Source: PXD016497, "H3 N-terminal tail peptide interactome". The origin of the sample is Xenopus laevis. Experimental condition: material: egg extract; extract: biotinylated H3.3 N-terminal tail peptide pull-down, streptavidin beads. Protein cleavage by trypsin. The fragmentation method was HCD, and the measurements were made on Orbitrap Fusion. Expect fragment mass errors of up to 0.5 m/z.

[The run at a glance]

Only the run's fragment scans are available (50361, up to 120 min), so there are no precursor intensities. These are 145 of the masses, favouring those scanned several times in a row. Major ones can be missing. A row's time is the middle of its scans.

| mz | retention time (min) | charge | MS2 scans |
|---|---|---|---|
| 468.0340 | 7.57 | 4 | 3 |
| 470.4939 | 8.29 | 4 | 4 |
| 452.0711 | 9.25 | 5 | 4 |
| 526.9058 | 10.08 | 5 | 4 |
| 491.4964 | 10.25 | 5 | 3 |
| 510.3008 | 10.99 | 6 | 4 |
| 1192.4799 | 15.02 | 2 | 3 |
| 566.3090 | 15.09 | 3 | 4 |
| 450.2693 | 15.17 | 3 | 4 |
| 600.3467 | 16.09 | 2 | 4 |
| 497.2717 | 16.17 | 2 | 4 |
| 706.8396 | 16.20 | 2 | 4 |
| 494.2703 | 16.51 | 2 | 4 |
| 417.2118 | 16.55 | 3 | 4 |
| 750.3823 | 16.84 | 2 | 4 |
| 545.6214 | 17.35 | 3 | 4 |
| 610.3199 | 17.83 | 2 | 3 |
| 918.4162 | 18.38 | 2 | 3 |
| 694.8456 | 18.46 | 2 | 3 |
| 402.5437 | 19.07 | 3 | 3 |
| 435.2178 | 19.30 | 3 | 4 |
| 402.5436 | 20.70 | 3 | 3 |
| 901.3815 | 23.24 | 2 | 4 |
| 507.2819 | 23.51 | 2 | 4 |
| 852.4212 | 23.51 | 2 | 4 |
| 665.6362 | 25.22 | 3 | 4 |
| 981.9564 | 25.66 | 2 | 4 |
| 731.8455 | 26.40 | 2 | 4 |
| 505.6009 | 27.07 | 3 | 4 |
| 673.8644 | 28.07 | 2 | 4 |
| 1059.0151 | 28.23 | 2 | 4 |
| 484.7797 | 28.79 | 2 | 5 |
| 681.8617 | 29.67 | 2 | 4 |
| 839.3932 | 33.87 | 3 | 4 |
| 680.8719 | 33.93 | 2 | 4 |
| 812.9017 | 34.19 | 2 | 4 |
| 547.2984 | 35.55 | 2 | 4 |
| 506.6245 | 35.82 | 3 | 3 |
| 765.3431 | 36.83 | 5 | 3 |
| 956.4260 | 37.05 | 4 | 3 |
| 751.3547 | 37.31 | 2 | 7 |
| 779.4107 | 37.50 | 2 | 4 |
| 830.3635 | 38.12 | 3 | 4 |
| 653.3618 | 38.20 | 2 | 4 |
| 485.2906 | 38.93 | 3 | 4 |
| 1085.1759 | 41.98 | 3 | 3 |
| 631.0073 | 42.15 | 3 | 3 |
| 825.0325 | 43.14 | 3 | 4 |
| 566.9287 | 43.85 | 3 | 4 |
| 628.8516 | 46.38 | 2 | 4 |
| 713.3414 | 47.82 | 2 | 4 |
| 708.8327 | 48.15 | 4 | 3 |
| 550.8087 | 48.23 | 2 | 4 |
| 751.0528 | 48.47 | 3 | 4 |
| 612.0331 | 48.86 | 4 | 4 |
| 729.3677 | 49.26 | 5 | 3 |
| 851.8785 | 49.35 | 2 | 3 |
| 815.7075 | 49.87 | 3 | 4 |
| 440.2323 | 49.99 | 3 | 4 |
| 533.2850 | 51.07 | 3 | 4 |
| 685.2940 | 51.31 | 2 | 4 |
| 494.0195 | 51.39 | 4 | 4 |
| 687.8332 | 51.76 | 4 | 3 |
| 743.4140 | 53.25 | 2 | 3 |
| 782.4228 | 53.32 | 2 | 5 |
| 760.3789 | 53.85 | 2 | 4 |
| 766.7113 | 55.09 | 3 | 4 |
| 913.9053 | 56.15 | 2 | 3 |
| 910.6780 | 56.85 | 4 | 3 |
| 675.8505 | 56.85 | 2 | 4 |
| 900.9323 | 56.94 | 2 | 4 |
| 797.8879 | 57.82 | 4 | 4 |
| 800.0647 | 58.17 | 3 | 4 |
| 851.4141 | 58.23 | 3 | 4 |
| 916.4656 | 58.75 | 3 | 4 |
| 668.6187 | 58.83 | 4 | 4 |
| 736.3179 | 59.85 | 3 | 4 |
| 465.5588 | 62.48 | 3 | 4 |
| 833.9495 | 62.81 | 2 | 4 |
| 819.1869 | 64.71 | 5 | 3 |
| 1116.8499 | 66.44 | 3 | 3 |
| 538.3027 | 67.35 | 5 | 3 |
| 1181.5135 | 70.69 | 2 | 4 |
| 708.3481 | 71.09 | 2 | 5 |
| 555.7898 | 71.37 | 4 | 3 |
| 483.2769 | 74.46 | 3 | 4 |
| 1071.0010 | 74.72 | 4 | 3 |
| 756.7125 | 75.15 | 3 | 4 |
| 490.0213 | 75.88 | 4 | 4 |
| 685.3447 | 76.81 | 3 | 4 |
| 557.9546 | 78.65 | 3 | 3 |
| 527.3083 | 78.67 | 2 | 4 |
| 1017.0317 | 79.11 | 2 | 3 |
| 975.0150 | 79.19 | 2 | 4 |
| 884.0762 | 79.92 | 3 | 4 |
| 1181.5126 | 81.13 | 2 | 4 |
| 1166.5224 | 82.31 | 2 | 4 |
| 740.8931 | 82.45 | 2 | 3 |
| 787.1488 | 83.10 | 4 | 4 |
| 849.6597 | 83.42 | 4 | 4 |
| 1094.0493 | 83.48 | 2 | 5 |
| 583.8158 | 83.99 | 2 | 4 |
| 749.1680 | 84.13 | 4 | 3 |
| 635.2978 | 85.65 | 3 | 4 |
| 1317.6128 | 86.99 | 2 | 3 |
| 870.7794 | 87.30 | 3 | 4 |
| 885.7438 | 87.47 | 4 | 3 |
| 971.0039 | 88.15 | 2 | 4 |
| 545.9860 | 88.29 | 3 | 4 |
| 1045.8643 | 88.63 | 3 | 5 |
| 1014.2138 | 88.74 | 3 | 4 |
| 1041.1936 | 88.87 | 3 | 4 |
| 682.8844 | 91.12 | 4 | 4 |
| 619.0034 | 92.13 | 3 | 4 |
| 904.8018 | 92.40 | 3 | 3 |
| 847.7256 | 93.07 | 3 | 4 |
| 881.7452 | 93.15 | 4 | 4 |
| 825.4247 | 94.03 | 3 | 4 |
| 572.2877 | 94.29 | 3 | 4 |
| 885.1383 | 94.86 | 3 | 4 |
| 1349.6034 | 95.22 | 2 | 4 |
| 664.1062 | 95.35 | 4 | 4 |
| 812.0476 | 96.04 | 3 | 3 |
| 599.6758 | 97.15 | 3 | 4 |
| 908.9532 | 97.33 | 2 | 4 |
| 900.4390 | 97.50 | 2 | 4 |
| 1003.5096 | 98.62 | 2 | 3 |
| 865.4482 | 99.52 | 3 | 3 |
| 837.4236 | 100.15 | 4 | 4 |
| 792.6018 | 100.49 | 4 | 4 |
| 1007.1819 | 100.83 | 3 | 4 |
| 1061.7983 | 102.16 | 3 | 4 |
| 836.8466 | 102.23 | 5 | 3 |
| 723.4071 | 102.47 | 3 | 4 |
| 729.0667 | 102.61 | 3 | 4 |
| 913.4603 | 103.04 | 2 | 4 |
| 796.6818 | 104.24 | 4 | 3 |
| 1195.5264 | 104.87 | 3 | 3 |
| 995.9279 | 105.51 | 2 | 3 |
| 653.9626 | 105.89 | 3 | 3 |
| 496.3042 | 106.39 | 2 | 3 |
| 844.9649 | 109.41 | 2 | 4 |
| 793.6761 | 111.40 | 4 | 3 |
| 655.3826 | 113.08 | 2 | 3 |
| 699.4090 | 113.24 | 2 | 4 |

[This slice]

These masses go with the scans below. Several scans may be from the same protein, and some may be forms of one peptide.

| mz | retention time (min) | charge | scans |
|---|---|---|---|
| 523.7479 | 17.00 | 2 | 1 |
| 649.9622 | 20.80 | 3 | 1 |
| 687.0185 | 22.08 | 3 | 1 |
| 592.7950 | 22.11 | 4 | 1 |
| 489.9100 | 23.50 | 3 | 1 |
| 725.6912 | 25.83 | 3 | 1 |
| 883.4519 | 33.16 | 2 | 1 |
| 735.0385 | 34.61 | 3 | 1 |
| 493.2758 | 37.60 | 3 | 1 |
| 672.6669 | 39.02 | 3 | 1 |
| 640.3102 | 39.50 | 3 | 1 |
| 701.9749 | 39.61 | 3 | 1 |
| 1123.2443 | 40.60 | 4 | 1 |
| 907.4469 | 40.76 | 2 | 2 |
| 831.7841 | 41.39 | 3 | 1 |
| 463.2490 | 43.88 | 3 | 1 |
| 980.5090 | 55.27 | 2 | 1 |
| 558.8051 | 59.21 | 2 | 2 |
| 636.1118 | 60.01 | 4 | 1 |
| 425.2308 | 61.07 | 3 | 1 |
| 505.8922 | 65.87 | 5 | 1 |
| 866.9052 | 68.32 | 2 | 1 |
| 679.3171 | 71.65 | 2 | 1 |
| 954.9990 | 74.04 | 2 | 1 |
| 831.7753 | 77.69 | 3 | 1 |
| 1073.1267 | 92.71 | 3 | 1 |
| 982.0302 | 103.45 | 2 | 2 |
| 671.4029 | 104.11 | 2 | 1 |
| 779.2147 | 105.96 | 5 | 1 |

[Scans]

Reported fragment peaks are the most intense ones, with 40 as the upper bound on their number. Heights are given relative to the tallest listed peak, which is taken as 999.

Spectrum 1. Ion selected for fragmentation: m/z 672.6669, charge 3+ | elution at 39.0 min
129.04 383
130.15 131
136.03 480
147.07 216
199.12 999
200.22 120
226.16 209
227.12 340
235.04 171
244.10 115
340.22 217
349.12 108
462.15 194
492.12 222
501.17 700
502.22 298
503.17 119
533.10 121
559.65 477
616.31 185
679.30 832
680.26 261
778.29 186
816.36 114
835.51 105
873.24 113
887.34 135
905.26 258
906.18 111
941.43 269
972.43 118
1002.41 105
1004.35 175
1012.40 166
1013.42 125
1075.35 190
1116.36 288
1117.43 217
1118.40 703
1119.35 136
Rank 1: DKEATDGMGVAYVPNHIAK
Estimated confidence: 90%
Peaks accounted for: y1-H2O+ = 129.04 | Y immonium = 136.03 | y1+ = 147.07 | b2+ = 244.10 | y6++ = 340.22 | y6+ = 679.30 | y6+ iso1 = 680.26 | y7+ = 778.29 | y17++ or b9-H2O+ = 887.34 | b9+ = 905.26 | b9+ iso1 = 906.18 | y8+ = 941.43 | b10+ = 1004.35 | y9+ = 1012.40 | y9+ iso1 = 1013.42 | b11+ = 1075.35

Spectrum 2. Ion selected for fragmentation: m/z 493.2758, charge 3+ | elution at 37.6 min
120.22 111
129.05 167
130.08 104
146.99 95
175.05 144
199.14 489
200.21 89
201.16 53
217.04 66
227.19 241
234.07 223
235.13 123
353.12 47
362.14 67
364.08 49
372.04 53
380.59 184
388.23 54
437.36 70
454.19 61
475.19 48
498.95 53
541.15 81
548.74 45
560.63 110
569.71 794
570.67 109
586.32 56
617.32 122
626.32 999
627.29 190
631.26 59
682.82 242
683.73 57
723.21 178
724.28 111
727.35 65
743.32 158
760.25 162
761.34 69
Rank 1: ILIGSSFPTSSGRR
Estimated confidence: 99%
Peaks accounted for: F immonium = 120.22 | y1+ = 175.05 | a2+ = 199.14 | b2+ = 227.19 | y7++ = 380.59 | y3+ = 388.23 | y8++ = 454.19 | y4+ = 475.19 | y10++ = 541.15 | y11++ = 569.71 | y12-H2O++ = 617.32 | y12++ = 626.32 | y13++ = 682.82 | y7-NH3+ = 743.32 | y7+ = 760.25 | y7+ iso1 = 761.34

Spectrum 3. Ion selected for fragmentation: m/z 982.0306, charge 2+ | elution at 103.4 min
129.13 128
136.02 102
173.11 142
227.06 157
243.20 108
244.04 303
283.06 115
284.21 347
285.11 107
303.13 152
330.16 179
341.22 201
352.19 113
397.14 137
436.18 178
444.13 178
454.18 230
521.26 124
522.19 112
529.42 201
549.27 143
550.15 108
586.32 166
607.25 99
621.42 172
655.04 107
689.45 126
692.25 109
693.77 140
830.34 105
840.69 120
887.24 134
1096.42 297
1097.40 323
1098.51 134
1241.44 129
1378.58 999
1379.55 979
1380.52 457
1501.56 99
Rank 1: GLLSTLPANPLAQTYEFK
Estimated confidence: 60%
Peaks accounted for: y1-H2O+ = 129.13 | Y immonium = 136.02 | b3+ = 284.21 | a5+ = 444.13 | b5-H2O+ = 454.18 | y9++ = 549.27 | y4+ = 586.32 | y15++ = 840.69 | y9+ = 1096.42 | y12+ = 1378.58 | y12+ iso1 = 1379.55

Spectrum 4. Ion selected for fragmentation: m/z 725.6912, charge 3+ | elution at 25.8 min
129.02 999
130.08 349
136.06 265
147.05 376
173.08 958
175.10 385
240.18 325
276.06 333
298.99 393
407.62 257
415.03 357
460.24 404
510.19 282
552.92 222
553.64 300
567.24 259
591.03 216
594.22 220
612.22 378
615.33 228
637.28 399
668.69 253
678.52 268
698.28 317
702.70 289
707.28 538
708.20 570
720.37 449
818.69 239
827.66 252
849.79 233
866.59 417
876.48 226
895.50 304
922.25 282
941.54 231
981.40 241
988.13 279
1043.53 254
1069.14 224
Rank 1: unknown

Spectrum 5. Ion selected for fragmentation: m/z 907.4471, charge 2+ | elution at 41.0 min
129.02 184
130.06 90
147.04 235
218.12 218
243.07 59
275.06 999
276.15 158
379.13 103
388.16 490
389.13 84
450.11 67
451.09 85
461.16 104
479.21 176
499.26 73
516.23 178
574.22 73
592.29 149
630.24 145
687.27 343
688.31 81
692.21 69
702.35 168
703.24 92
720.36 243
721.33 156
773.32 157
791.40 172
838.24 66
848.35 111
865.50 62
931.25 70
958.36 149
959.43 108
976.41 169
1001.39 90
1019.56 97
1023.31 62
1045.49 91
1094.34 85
Rank 1: unknown

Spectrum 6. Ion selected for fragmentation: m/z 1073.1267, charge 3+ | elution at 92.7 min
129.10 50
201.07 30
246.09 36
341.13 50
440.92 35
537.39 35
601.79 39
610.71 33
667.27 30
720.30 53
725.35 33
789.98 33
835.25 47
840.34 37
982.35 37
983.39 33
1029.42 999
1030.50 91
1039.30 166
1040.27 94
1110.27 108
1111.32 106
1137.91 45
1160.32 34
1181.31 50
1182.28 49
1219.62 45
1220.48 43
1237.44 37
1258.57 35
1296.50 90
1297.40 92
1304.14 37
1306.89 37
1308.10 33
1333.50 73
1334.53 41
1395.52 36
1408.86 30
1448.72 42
Rank 1: TGDQEERQEFINMDEVDAAGFDEEWTR
Estimated confidence: 99%
Peaks accounted for: a3+ = 246.09 | b10++ = 610.71 | b11++ = 667.27 | y5+ = 720.30 | b13++ = 789.98 | y6+ = 835.25 | y7+ = 982.35 | y8+ = 1039.30 | y8+ iso1 = 1040.27 | y9+ = 1110.27 | y19++ = 1137.91 | y10+ = 1181.31 | b10+ = 1220.48 | y11+ = 1296.50 | y11+ iso1 = 1297.40 | b11+ = 1333.50 | b11+ iso1 = 1334.53 | y12+ = 1395.52

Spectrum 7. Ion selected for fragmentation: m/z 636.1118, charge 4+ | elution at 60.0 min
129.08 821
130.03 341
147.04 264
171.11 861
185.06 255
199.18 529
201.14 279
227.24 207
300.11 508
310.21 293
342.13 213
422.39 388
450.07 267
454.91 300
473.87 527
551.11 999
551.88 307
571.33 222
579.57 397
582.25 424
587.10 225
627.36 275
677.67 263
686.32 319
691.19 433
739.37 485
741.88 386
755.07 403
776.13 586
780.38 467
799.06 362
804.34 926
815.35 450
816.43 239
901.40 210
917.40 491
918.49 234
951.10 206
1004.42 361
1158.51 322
Rank 1: VVQGKEPAHLISLFGGKPM(+15.99)IIYK
Estimated confidence: 99%
Peaks accounted for: y1-H2O+ = 129.08 | y1+ = 147.04 | a2+ = 171.11 | b2+ = 199.18 | y2+ = 310.21 | y5++ = 342.13 | y7++ = 454.91 | b9++ = 473.87 | b11++ = 587.10 | y18+++ = 677.67 | y20+++ = 739.37 | y13++ = 741.88 | y6+ = 780.38 | y17++ = 951.10

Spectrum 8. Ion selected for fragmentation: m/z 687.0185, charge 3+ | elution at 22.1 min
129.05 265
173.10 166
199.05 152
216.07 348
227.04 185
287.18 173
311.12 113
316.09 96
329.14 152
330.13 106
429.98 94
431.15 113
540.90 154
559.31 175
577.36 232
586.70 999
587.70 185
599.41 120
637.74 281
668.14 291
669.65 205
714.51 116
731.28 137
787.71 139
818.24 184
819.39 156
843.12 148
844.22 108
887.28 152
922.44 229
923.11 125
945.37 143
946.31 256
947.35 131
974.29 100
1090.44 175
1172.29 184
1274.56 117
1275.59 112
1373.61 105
Rank 1: SQAAQTVVGKDGVSTAEASPR
Estimated confidence: 99%
Peaks accounted for: b2-NH3+ = 199.05 | b2+ = 216.07 | b3+ = 287.18 | y5+ = 559.31 | y13++ = 637.74 | y7+ = 731.28 | y16++ = 787.71 | y8+ = 818.24 | y18++ = 887.28 | y19++ = 922.44 | y10+ = 974.29 | y13+ = 1274.56 | y13+ iso1 = 1275.59 | y14+ = 1373.61

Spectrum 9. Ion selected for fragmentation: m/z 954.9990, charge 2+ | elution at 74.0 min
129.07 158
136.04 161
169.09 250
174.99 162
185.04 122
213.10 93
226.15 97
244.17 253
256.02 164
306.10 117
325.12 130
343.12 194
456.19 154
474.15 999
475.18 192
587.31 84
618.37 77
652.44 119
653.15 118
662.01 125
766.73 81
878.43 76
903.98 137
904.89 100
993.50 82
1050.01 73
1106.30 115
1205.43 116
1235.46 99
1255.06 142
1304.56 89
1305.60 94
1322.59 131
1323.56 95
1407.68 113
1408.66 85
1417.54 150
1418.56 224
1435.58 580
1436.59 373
Rank 1: VIDKDGIHDLESIPASSL
Estimated confidence: 99%
Peaks accounted for: a2+ = 185.04 | b2+ = 213.10 | y3+ = 306.10 | b4+ = 456.19 | y5+ = 474.15 | y5+ iso1 = 475.18 | y6+ = 587.31 | b11++ = 618.37 | b12++ = 662.01 | b8+ = 878.43 | b9+ = 993.50 | b11+ = 1235.46 | b12-H2O+ = 1304.56 | b12-NH3+ = 1305.60 | b12+ = 1322.59 | b12+ iso1 = 1323.56 | a13+ = 1407.68 | b13-NH3+ = 1418.56 | b13+ = 1435.58 | b13+ iso1 = 1436.59

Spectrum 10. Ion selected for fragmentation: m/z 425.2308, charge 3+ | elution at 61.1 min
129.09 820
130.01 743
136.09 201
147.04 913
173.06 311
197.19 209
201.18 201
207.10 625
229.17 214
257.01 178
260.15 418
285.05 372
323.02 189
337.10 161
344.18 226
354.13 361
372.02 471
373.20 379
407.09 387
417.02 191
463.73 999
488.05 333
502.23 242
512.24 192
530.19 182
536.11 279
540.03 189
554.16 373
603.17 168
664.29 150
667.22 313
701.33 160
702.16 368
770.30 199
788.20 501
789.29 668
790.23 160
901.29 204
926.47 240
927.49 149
Rank 1: LSFHSVDDLIK
Estimated confidence: 99%
Peaks accounted for: y1-H2O+ = 129.09 | y1+ = 147.04 | a2+ = 173.06 | b2+ = 201.18 | y2+ = 260.15 | y3+ = 373.20 | y8++ = 463.73 | y4+ = 488.05 | y5+ = 603.17 | y7+ = 789.29 | y7+ iso1 = 790.23 | b8+ = 901.29 | y8+ = 926.47 | y8+ iso1 = 927.49

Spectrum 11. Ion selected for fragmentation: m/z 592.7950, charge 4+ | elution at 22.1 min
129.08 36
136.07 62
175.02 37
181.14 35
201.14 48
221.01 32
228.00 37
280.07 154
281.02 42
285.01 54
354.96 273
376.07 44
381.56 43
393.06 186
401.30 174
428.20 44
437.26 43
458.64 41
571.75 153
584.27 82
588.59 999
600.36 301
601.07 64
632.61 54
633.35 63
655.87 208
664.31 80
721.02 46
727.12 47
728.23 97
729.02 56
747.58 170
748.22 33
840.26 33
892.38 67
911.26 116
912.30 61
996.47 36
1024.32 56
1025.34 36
Rank 1: QGGTEDRLAIQGPEDNTARPSR
Estimated confidence: 99%
Peaks accounted for: y1+ = 175.02 | y7++ = 401.30 | y10++ = 571.75 | prec-H2O++++ = 588.59 | y11++ = 600.36 | y12++ = 664.31 | y13++ = 721.02 | y21+++ or y14-H2O++ = 747.58 | b9-NH3+ = 911.26 | b9-NH3+ iso1 = 912.30 | b19-H2O++ = 996.47

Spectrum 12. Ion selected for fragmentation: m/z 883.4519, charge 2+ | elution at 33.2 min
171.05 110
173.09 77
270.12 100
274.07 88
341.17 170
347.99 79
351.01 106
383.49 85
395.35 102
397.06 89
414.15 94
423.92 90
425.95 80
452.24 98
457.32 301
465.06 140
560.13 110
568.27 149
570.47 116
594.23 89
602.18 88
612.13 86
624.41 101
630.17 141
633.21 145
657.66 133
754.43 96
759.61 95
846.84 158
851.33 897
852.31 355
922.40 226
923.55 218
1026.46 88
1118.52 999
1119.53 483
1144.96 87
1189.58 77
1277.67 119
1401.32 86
Rank 1: TATSESAPVAPPAEPAAAK
Estimated confidence: 99%
Peaks accounted for: b2+ = 173.09 | b3+ = 274.07 | y5+ = 457.32 | y12++ or b6-NH3+ = 560.13 | y6-H2O+ = 568.27 | b7-H2O+ = 630.17 | y8+ = 754.43 | y9+ = 851.33 | y9+ iso1 = 852.31 | y10+ = 922.40 | y12+ = 1118.52 | y12+ iso1 = 1119.53 | y13+ = 1189.58

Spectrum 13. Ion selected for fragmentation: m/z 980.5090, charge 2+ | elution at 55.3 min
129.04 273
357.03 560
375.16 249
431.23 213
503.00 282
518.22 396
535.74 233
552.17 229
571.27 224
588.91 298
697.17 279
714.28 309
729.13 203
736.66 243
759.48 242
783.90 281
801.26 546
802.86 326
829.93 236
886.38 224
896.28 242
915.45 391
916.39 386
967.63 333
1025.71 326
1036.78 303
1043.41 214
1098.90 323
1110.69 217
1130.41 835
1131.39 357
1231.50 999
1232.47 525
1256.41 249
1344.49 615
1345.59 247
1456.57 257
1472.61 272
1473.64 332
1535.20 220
Rank 1: SSSLIQLTSQNSPVSQQR
Estimated confidence: 99%
Peaks accounted for: b4-H2O+ = 357.03 | b4+ = 375.16 | y3+ = 431.23 | y4+ = 518.22 | y6-NH3+ = 697.17 | y6+ = 714.28 | b7+ = 729.13 | y13++ = 736.66 | y7+ = 801.26 | y8+ = 915.45 | y9+ = 1043.41 | y10+ = 1130.41 | y10+ iso1 = 1131.39 | y11+ = 1231.50 | y11+ iso1 = 1232.47 | y12+ = 1344.49 | y12+ iso1 = 1345.59 | y13+ = 1472.61

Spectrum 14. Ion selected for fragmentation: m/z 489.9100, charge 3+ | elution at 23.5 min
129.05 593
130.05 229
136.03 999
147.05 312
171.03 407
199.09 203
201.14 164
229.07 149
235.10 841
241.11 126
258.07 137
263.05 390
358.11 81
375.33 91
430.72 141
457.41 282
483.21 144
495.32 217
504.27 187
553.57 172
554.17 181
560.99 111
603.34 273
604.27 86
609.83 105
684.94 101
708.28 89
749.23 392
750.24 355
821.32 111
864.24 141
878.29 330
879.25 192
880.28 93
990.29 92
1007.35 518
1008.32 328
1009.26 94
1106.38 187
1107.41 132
Rank 1: VYVVEEGMEREK
Estimated confidence: 99%
Peaks accounted for: y1-H2O+ = 129.05 | Y immonium = 136.03 | y1+ = 147.05 | a2+ = 235.10 | y2-H2O+ = 258.07 | b2+ = 263.05 | y6++ = 375.33 | y7-H2O++ = 430.72 | y8-H2O++ = 495.32 | y8++ = 504.27 | y9++ = 554.17 | y10++ = 603.34 | y11++ = 684.94 | y6+ = 749.23 | y7+ = 878.29 | y7+ iso1 = 879.25 | y8-NH3+ = 990.29 | y8+ = 1007.35 | y8+ iso1 = 1008.32 | y9+ = 1106.38 | y9+ iso1 = 1107.41

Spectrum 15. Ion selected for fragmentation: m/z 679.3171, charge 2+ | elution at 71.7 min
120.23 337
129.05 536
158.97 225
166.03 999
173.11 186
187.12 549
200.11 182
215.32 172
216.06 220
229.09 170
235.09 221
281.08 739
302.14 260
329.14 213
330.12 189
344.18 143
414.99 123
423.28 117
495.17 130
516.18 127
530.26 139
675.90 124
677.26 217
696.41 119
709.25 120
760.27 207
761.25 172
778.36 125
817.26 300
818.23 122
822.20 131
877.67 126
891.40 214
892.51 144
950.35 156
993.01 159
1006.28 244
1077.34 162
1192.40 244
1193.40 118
Rank 1: AKDNTFTLDADF
Estimated confidence: 99%
Peaks accounted for: F immonium = 120.23 | y1+ = 166.03 | b2+ = 200.11 | y2+ = 281.08 | b5+ = 530.26 | b6+ = 677.26 | b7-H2O+ = 760.27 | b7+ = 778.36 | b8+ = 891.40 | b8+ iso1 = 892.51 | b10+ = 1077.34 | b11+ = 1192.40 | b11+ iso1 = 1193.40

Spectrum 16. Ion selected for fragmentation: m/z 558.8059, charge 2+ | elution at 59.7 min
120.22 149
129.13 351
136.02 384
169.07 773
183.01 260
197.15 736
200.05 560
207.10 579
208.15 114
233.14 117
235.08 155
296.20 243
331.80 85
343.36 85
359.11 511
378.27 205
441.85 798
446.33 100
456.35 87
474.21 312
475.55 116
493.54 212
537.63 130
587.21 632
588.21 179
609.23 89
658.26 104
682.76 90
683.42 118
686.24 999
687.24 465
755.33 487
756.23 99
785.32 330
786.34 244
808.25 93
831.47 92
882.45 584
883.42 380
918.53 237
Rank 1: SFPVVLDSPR
Estimated confidence: 99%
Peaks accounted for: a2+ = 207.10 | b2+ = 235.08 | y3+ = 359.11 | y8++ = 441.85 | y4+ = 474.21 | y5+ = 587.21 | y5+ iso1 = 588.21 | y6+ = 686.24 | y6+ iso1 = 687.24 | y7+ = 785.32 | y8+ = 882.45 | y8+ iso1 = 883.42

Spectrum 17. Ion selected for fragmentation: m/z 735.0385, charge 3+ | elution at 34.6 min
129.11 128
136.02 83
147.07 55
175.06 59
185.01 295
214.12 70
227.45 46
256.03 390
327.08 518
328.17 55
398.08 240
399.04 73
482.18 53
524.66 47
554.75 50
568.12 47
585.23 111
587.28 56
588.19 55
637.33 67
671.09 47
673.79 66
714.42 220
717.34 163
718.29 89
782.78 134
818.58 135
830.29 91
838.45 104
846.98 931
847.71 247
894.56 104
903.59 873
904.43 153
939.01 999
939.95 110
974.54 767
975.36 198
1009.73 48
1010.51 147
Rank 1: (+42.01)-AAAAAIGGRPNYYGNEGGRAPK
Estimated confidence: 99%
Peaks accounted for: Y immonium = 136.02 | y1+ = 147.07 | b2+ = 185.01 | b3+ = 256.03 | b4+ = 327.08 | b5+ = 398.08 | b5+ iso1 = 399.04 | y10++ = 524.66 | y6+ = 585.23 | y20+++ = 673.79 | y7+ = 714.42 | y15++ = 818.58 | b17++ = 838.45 | y16++ = 846.98 | y17-H2O++ = 894.56 | y17++ = 903.59 | y18++ = 939.01 | y19++ = 974.54 | y20++ = 1010.51

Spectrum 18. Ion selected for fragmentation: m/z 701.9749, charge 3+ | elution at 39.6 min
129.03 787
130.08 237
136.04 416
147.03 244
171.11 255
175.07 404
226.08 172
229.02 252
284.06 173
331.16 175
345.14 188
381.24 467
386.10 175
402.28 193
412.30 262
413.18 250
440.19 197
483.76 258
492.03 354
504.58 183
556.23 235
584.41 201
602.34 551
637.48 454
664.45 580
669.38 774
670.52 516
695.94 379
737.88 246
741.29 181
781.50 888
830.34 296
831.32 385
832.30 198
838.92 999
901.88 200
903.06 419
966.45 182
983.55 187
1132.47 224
Rank 1: TDGVEDNVAATAEGYDDPHK
Estimated confidence: 90%
Peaks accounted for: y1-H2O+ = 129.03 | Y immonium = 136.04 | y1+ = 147.03 | y2+ = 284.06 | a4+ = 345.14 | y3+ = 381.24 | y11++ = 602.34 | b13++ = 637.48 | prec-H2O+++ = 695.94 | b8+ = 830.34 | y7+ = 831.32 | y7+ iso1 = 832.30 | b18-H2O++ = 901.88 | y10+ = 1132.47

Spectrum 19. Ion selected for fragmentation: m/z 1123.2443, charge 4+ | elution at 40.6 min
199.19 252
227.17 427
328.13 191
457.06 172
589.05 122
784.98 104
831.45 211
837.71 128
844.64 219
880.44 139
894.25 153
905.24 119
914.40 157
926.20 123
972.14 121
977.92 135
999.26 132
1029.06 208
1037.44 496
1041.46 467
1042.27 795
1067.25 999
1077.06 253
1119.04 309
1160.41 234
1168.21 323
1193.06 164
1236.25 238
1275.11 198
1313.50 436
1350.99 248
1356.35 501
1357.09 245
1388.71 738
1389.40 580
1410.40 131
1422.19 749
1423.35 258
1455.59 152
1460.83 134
Rank 1: LITPEDDETDEVRQSPATQPDEDFSSNHENSSQHTTYNR
Estimated confidence: 60%
Peaks accounted for: a2+ = 199.19 | b2+ = 227.17 | b3+ = 328.13 | y18++ = 1077.06 | prec-H2O++++ = 1119.04 | y32+++ = 1236.25 | b35+++ = 1313.50 | b24-H2O++ or y35+++ = 1356.35 | y36+++ = 1388.71 | y37+++ = 1422.19 | y12-H2O+ = 1455.59

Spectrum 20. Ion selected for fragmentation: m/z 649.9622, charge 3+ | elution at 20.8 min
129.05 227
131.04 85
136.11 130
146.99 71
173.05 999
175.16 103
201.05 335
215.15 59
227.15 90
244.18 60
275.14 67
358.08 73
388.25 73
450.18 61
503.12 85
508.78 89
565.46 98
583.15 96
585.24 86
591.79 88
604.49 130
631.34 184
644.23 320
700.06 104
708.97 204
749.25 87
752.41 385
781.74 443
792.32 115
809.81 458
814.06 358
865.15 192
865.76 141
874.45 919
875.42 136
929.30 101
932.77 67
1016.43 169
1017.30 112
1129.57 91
Rank 1: SLEDSESALSHDKENMR
Estimated confidence: 99%
Peaks accounted for: a2+ = 173.05 | y1+ = 175.16 | b2+ = 201.05 | y4++ = 275.14 | y8++ = 508.78 | y9++ = 565.46 | y10-H2O++ = 591.79 | y12++ = 708.97 | y13++ = 752.41 | y6+ = 792.32 | y14++ = 809.81 | y15++ = 874.45 | y7+ = 929.30 | y8+ = 1016.43 | y8+ iso1 = 1017.30 | y9+ = 1129.57

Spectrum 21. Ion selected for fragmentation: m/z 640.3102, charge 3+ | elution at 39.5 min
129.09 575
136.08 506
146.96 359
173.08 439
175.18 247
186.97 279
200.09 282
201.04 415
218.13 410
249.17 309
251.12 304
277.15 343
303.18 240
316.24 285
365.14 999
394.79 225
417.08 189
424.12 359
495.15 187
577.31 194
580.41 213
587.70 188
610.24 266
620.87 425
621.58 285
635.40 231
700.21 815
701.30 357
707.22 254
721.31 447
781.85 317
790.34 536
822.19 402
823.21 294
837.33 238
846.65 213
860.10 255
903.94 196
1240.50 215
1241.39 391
Rank 1: LSDYSISNTTHPADLER
Estimated confidence: 99%
Peaks accounted for: Y immonium = 136.08 | a2+ = 173.08 | y1+ = 175.18 | b2+ = 201.04 | b3+ = 316.24 | y3+ = 417.08 | y10++ = 577.31 | b11++ = 610.24 | y11++ = 620.87 | y6+ = 700.21 | y6+ iso1 = 701.30 | y13++ = 721.31 | y7+ = 837.33 | y15++ = 860.10 | y11+ = 1240.50

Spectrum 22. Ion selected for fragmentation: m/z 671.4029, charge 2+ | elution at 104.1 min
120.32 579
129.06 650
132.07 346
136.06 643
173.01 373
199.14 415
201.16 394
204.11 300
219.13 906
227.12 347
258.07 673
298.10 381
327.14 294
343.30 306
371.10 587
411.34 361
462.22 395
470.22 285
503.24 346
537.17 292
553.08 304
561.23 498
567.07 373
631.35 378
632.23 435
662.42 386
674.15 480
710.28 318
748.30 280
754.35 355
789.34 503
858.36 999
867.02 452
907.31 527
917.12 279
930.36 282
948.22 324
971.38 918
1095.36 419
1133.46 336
Rank 1: LGSLIALLVEEGK
Estimated confidence: 99%
Peaks accounted for: y1-H2O+ = 129.06 | y2+ = 204.11 | b3+ = 258.07 | b4+ = 371.10 | y4+ = 462.22 | b6-H2O+ = 537.17 | y5+ = 561.23 | prec-H2O++ = 662.42 | y6+ = 674.15 | y8+ = 858.36 | y9+ = 971.38

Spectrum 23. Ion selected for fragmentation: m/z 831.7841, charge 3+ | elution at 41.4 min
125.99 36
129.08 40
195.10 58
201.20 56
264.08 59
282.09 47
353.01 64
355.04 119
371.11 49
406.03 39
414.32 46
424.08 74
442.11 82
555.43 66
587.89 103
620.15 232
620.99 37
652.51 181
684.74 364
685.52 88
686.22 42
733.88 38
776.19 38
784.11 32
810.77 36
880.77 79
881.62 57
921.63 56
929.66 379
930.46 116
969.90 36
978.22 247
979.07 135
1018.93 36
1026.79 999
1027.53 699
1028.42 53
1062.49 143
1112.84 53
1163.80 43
Rank 1: APTTAPPPPPPIRPGQSGPPPPPNR
Estimated confidence: 90%
Peaks accounted for: b4+ = 371.11 | a5+ = 414.32 | b5-H2O+ = 424.08 | b5+ = 442.11 | y16+++ = 555.43 | y17+++ = 587.89 | y18+++ = 620.15 | y19+++ = 652.51 | y20+++ = 684.74 | y15++ = 784.11 | y18++ = 929.66 | y19++ = 978.22 | y20++ = 1026.79 | y21++ = 1062.49 | y22++ = 1112.84

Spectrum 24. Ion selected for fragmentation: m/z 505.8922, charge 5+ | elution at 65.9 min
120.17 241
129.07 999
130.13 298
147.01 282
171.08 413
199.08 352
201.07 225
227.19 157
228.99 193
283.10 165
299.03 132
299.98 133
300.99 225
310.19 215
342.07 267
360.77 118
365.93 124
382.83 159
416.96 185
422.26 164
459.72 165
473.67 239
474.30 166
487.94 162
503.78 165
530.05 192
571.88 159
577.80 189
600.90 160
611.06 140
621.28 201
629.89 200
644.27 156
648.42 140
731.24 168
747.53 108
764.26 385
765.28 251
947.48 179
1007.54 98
Relative to scan 7, the neutral mass is about 15.99 Da lighter. Shared peaks include that scan's b2+, b9++, y1+ and y2+. Moved by the same mass: scan 7's y6+ to 764.26.
Rank 1: VVQGKEPAHLISLFGGKPMIIYK
Estimated confidence: 90%
Peaks accounted for: F immonium = 120.17 | y1-H2O+ = 129.07 | y1+ = 147.01 | a2+ = 171.08 | b2+ = 199.08 | a3+ = 299.03 | y2+ = 310.19 | y6++ = 382.83 | b9++ = 473.67 | y9++ = 503.78 | b11-H2O++ or y10++ = 577.80 | b12-H2O++ = 621.28 | y6+ = 764.26 | y18++ = 1007.54

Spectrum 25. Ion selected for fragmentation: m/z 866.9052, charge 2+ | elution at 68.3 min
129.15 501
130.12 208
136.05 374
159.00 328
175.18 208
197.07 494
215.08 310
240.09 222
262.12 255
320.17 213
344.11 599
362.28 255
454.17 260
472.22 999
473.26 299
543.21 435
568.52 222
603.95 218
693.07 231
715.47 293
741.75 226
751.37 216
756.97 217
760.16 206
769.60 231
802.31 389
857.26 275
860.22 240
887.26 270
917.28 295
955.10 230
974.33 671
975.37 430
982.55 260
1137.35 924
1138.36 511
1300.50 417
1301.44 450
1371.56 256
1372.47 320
Rank 1: ITFAYYGN(+0.98)GSDAPIDK
Estimated confidence: 98%
Peaks accounted for: Y immonium = 136.05 | b2-H2O+ = 197.07 | b2+ = 215.08 | y2+ = 262.12 | b3-H2O+ = 344.11 | b3+ = 362.28 | y4-H2O+ = 454.17 | y4+ = 472.22 | y4+ iso1 = 473.26 | y5+ = 543.21 | y14++ = 760.16 | y8+ = 802.31 | y9+ = 917.28 | y10+ = 974.33 | y10+ iso1 = 975.37 | y11+ = 1137.35 | y11+ iso1 = 1138.36 | y12+ = 1300.50 | y13+ = 1371.56

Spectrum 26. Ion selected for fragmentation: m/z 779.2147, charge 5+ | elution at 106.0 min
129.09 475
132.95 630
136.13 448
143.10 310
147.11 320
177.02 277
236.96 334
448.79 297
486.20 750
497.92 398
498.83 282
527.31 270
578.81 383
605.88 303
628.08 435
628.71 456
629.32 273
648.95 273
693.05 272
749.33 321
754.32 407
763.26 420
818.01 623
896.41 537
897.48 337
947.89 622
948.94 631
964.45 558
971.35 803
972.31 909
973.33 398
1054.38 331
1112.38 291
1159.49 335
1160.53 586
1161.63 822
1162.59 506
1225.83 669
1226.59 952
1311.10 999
Rank 1: AGPHKEIYPYVIQELRPTLDELGISTPEELGLDKA
Estimated confidence: 90%
Peaks accounted for: b2+ = 129.09 | Y immonium = 136.13 | b8++ = 448.79 | y9++ or y5-NH3+ = 486.20 | b10++ = 578.81 | b8+ = 896.41 | b8+ iso1 = 897.48 | b16++ = 947.89 | y9+ = 971.35 | y11+ = 1159.49 | b21++ or b33+++ = 1225.83 | b23++ = 1311.10

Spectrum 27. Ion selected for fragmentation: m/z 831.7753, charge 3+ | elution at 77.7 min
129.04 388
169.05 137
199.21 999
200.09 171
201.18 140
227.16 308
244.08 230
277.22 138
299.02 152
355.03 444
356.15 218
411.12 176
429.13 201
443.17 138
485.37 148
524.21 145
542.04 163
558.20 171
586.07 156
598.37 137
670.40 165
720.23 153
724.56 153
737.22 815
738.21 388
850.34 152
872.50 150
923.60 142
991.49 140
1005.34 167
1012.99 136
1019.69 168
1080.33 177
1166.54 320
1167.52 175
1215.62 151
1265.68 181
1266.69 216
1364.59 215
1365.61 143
Rank 1: LIEESTIDEVVVTNTIPHEVQK
Estimated confidence: 90%
Peaks accounted for: y1-H2O+ = 129.04 | a2+ = 199.21 | b2+ = 227.16 | b4+ or y4-H2O+ = 485.37 | y18+++ = 670.40 | y6-NH3+ = 720.23 | y6+ = 737.22 | y6+ iso1 = 738.21 | y7+ = 850.34 | y18++ = 1005.34 | y10+ = 1166.54 | y10+ iso1 = 1167.52 | y11+ = 1265.68 | y12+ = 1364.59 | y12+ iso1 = 1365.61

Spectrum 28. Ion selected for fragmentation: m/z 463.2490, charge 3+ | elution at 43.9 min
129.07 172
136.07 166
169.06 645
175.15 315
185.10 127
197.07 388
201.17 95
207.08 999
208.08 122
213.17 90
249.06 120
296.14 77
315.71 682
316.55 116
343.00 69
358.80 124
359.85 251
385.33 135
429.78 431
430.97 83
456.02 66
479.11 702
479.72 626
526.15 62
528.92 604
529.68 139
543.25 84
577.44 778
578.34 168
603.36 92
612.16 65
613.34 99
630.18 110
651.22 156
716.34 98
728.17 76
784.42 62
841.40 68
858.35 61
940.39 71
Against scan 16, the neutral mass is about 271.13 Da heavier. Shifted by that mass, divided by the ion's charge: scan 16's y3+ to 630.18 (y5+ here), y5+ to 858.35 (y7+ here), y8++ to 577.44 (y10++ here).
Rank 1: SFPVVLDSPRDR
Estimated confidence: 99%
Peaks accounted for: y1+ = 175.15 | a2+ = 207.08 | y5++ = 315.71 | y10+++ = 385.33 | y7++ = 429.78 | y8++ = 479.11 | y4-NH3+ = 526.15 | y9++ = 528.92 | y4+ = 543.25 | y10++ = 577.44 | y5-H2O+ = 612.16 | y5-NH3+ = 613.34 | y5+ = 630.18 | y11++ = 651.22 | y7-NH3+ = 841.40 | y7+ = 858.35 | y8-NH3+ = 940.39

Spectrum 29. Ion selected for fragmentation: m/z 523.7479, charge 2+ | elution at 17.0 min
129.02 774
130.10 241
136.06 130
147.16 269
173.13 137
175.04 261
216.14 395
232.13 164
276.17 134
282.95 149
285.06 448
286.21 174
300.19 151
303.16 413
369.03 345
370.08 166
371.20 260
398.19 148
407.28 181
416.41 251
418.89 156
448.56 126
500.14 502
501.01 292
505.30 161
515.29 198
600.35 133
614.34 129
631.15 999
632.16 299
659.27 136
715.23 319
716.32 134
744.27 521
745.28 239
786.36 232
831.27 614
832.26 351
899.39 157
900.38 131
Rank 1: TNSLMMHGR
Estimated confidence: 99%
Peaks accounted for: y1+ = 175.04 | b2+ = 216.14 | y2+ = 232.13 | b3-H2O+ = 285.06 | b3+ = 303.16 | y3+ = 369.03 | b4-H2O+ = 398.19 | y7++ or b4+ = 416.41 | y4+ = 500.14 | y5+ = 631.15 | y5+ iso1 = 632.16 | y6+ = 744.27 | y6+ iso1 = 745.28 | y7+ = 831.27 | y7+ iso1 = 832.26

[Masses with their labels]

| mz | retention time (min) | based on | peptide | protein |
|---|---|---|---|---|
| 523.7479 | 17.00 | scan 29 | TNSLMMHGR | rps5.S |
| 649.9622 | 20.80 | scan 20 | SLEDSESALSHDKENMR | zc3h7b.L |
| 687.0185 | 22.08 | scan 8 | SQAAQTVVGKDGVSTAEASPR | acadvl.L |
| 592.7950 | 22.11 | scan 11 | QGGTEDRLAIQGPEDNTARPSR | mlf2.L |
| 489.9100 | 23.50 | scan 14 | VYVVEEGMEREK | gsn.S |
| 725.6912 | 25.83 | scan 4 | no label | - |
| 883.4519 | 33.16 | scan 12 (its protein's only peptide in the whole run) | TATSESAPVAPPAEPAAAK | Histone H1B-like (A0A8J1KP87) (rests on one peptide) |
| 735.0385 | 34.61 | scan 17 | (+42.01)-AAAAAIGGRPNYYGNEGGRAPK | hnrnpl.L |
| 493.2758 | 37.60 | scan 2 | ILIGSSFPTSSGRR | padi2.S |
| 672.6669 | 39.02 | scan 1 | DKEATDGMGVAYVPNHIAK | gsn.S |
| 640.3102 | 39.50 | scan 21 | LSDYSISNTTHPADLER | Uncharacterized protein LOC108711265 isoform X1 (A0A1L8GZR0) |
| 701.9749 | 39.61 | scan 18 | TDGVEDNVAATAEGYDDPHK | hnrnpl.L |
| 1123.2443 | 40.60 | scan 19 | LITPEDDETDEVRQSPATQPDEDFSSNHENSSQHTTYNR (uncertain) | vac14, if the peptide is right |
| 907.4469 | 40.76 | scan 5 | no label | - |
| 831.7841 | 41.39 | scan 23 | APTTAPPPPPPIRPGQSGPPPPPNR | wasl.S |
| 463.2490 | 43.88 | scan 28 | SFPVVLDSPRDR | padi2.S |
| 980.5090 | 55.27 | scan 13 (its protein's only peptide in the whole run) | SSSLIQLTSQNSPVSQQR | cpsf4 (rests on one peptide) |
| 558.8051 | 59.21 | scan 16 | SFPVVLDSPR | padi2.S |
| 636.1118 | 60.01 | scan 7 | VVQGKEPAHLISLFGGKPM(+15.99)IIYK | gsn.S |
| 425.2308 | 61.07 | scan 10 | LSFHSVDDLIK | pole.L |
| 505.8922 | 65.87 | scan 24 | VVQGKEPAHLISLFGGKPMIIYK | gsn.S |
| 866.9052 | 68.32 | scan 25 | ITFAYYGN(+0.98)GSDAPIDK | padi2.S |
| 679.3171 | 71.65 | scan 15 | AKDNTFTLDADF | rrm2b.S |
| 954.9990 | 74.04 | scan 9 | VIDKDGIHDLESIPASSL | psmb2.L |
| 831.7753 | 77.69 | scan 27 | LIEESTIDEVVVTNTIPHEVQK | Phosphoribosyl pyrophosphate synthase-associated protein 2 (A0A974C0Q0) |
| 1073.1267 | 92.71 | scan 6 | TGDQEERQEFINMDEVDAAGFDEEWTR | mlf2.L |
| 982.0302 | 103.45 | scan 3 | GLLSTLPANPLAQTYEFK (uncertain) | zc3h7b.L, if the peptide is right |
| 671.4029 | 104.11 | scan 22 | LGSLIALLVEEGK | Dihydrolipoamide acetyltransferase component of pyruvate dehydrogenase complex (A0A974HL21) |
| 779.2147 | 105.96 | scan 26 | AGPHKEIYPYVIQELRPTLDELGISTPEELGLDKA | Cytochrome c oxidase subunit 5A, mitochondrial (A0A974DED0) |

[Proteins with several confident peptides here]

- Scans 1, 7, 14 and 24: 3 peptides of Gelsolin (gsn.S, A0A8J0TN99). These scans cover residues 223-234, 363-381 and 496-518 of its 751 residues.
- Scans 2, 16, 25 and 28: 4 peptides of protein-arginine deiminase (padi2.S, Q7ZWR3). These scans cover residues 95-110, 361-372 and 426-439 of its 660 residues.
- Scans 6 and 11: 2 peptides of Myeloid leukemia factor 2 L homeolog isoform X1 (mlf2.L, A0A8J0T9B8). These scans cover residues 176-202 and 218-239 of its 243 residues.
- Scans 17 and 18: 2 peptides of Heterogeneous nuclear ribonucleoprotein L (hnrnpl.L, A0A1L8F917). These scans cover residues 2-23 and 27-46 of its 538 residues.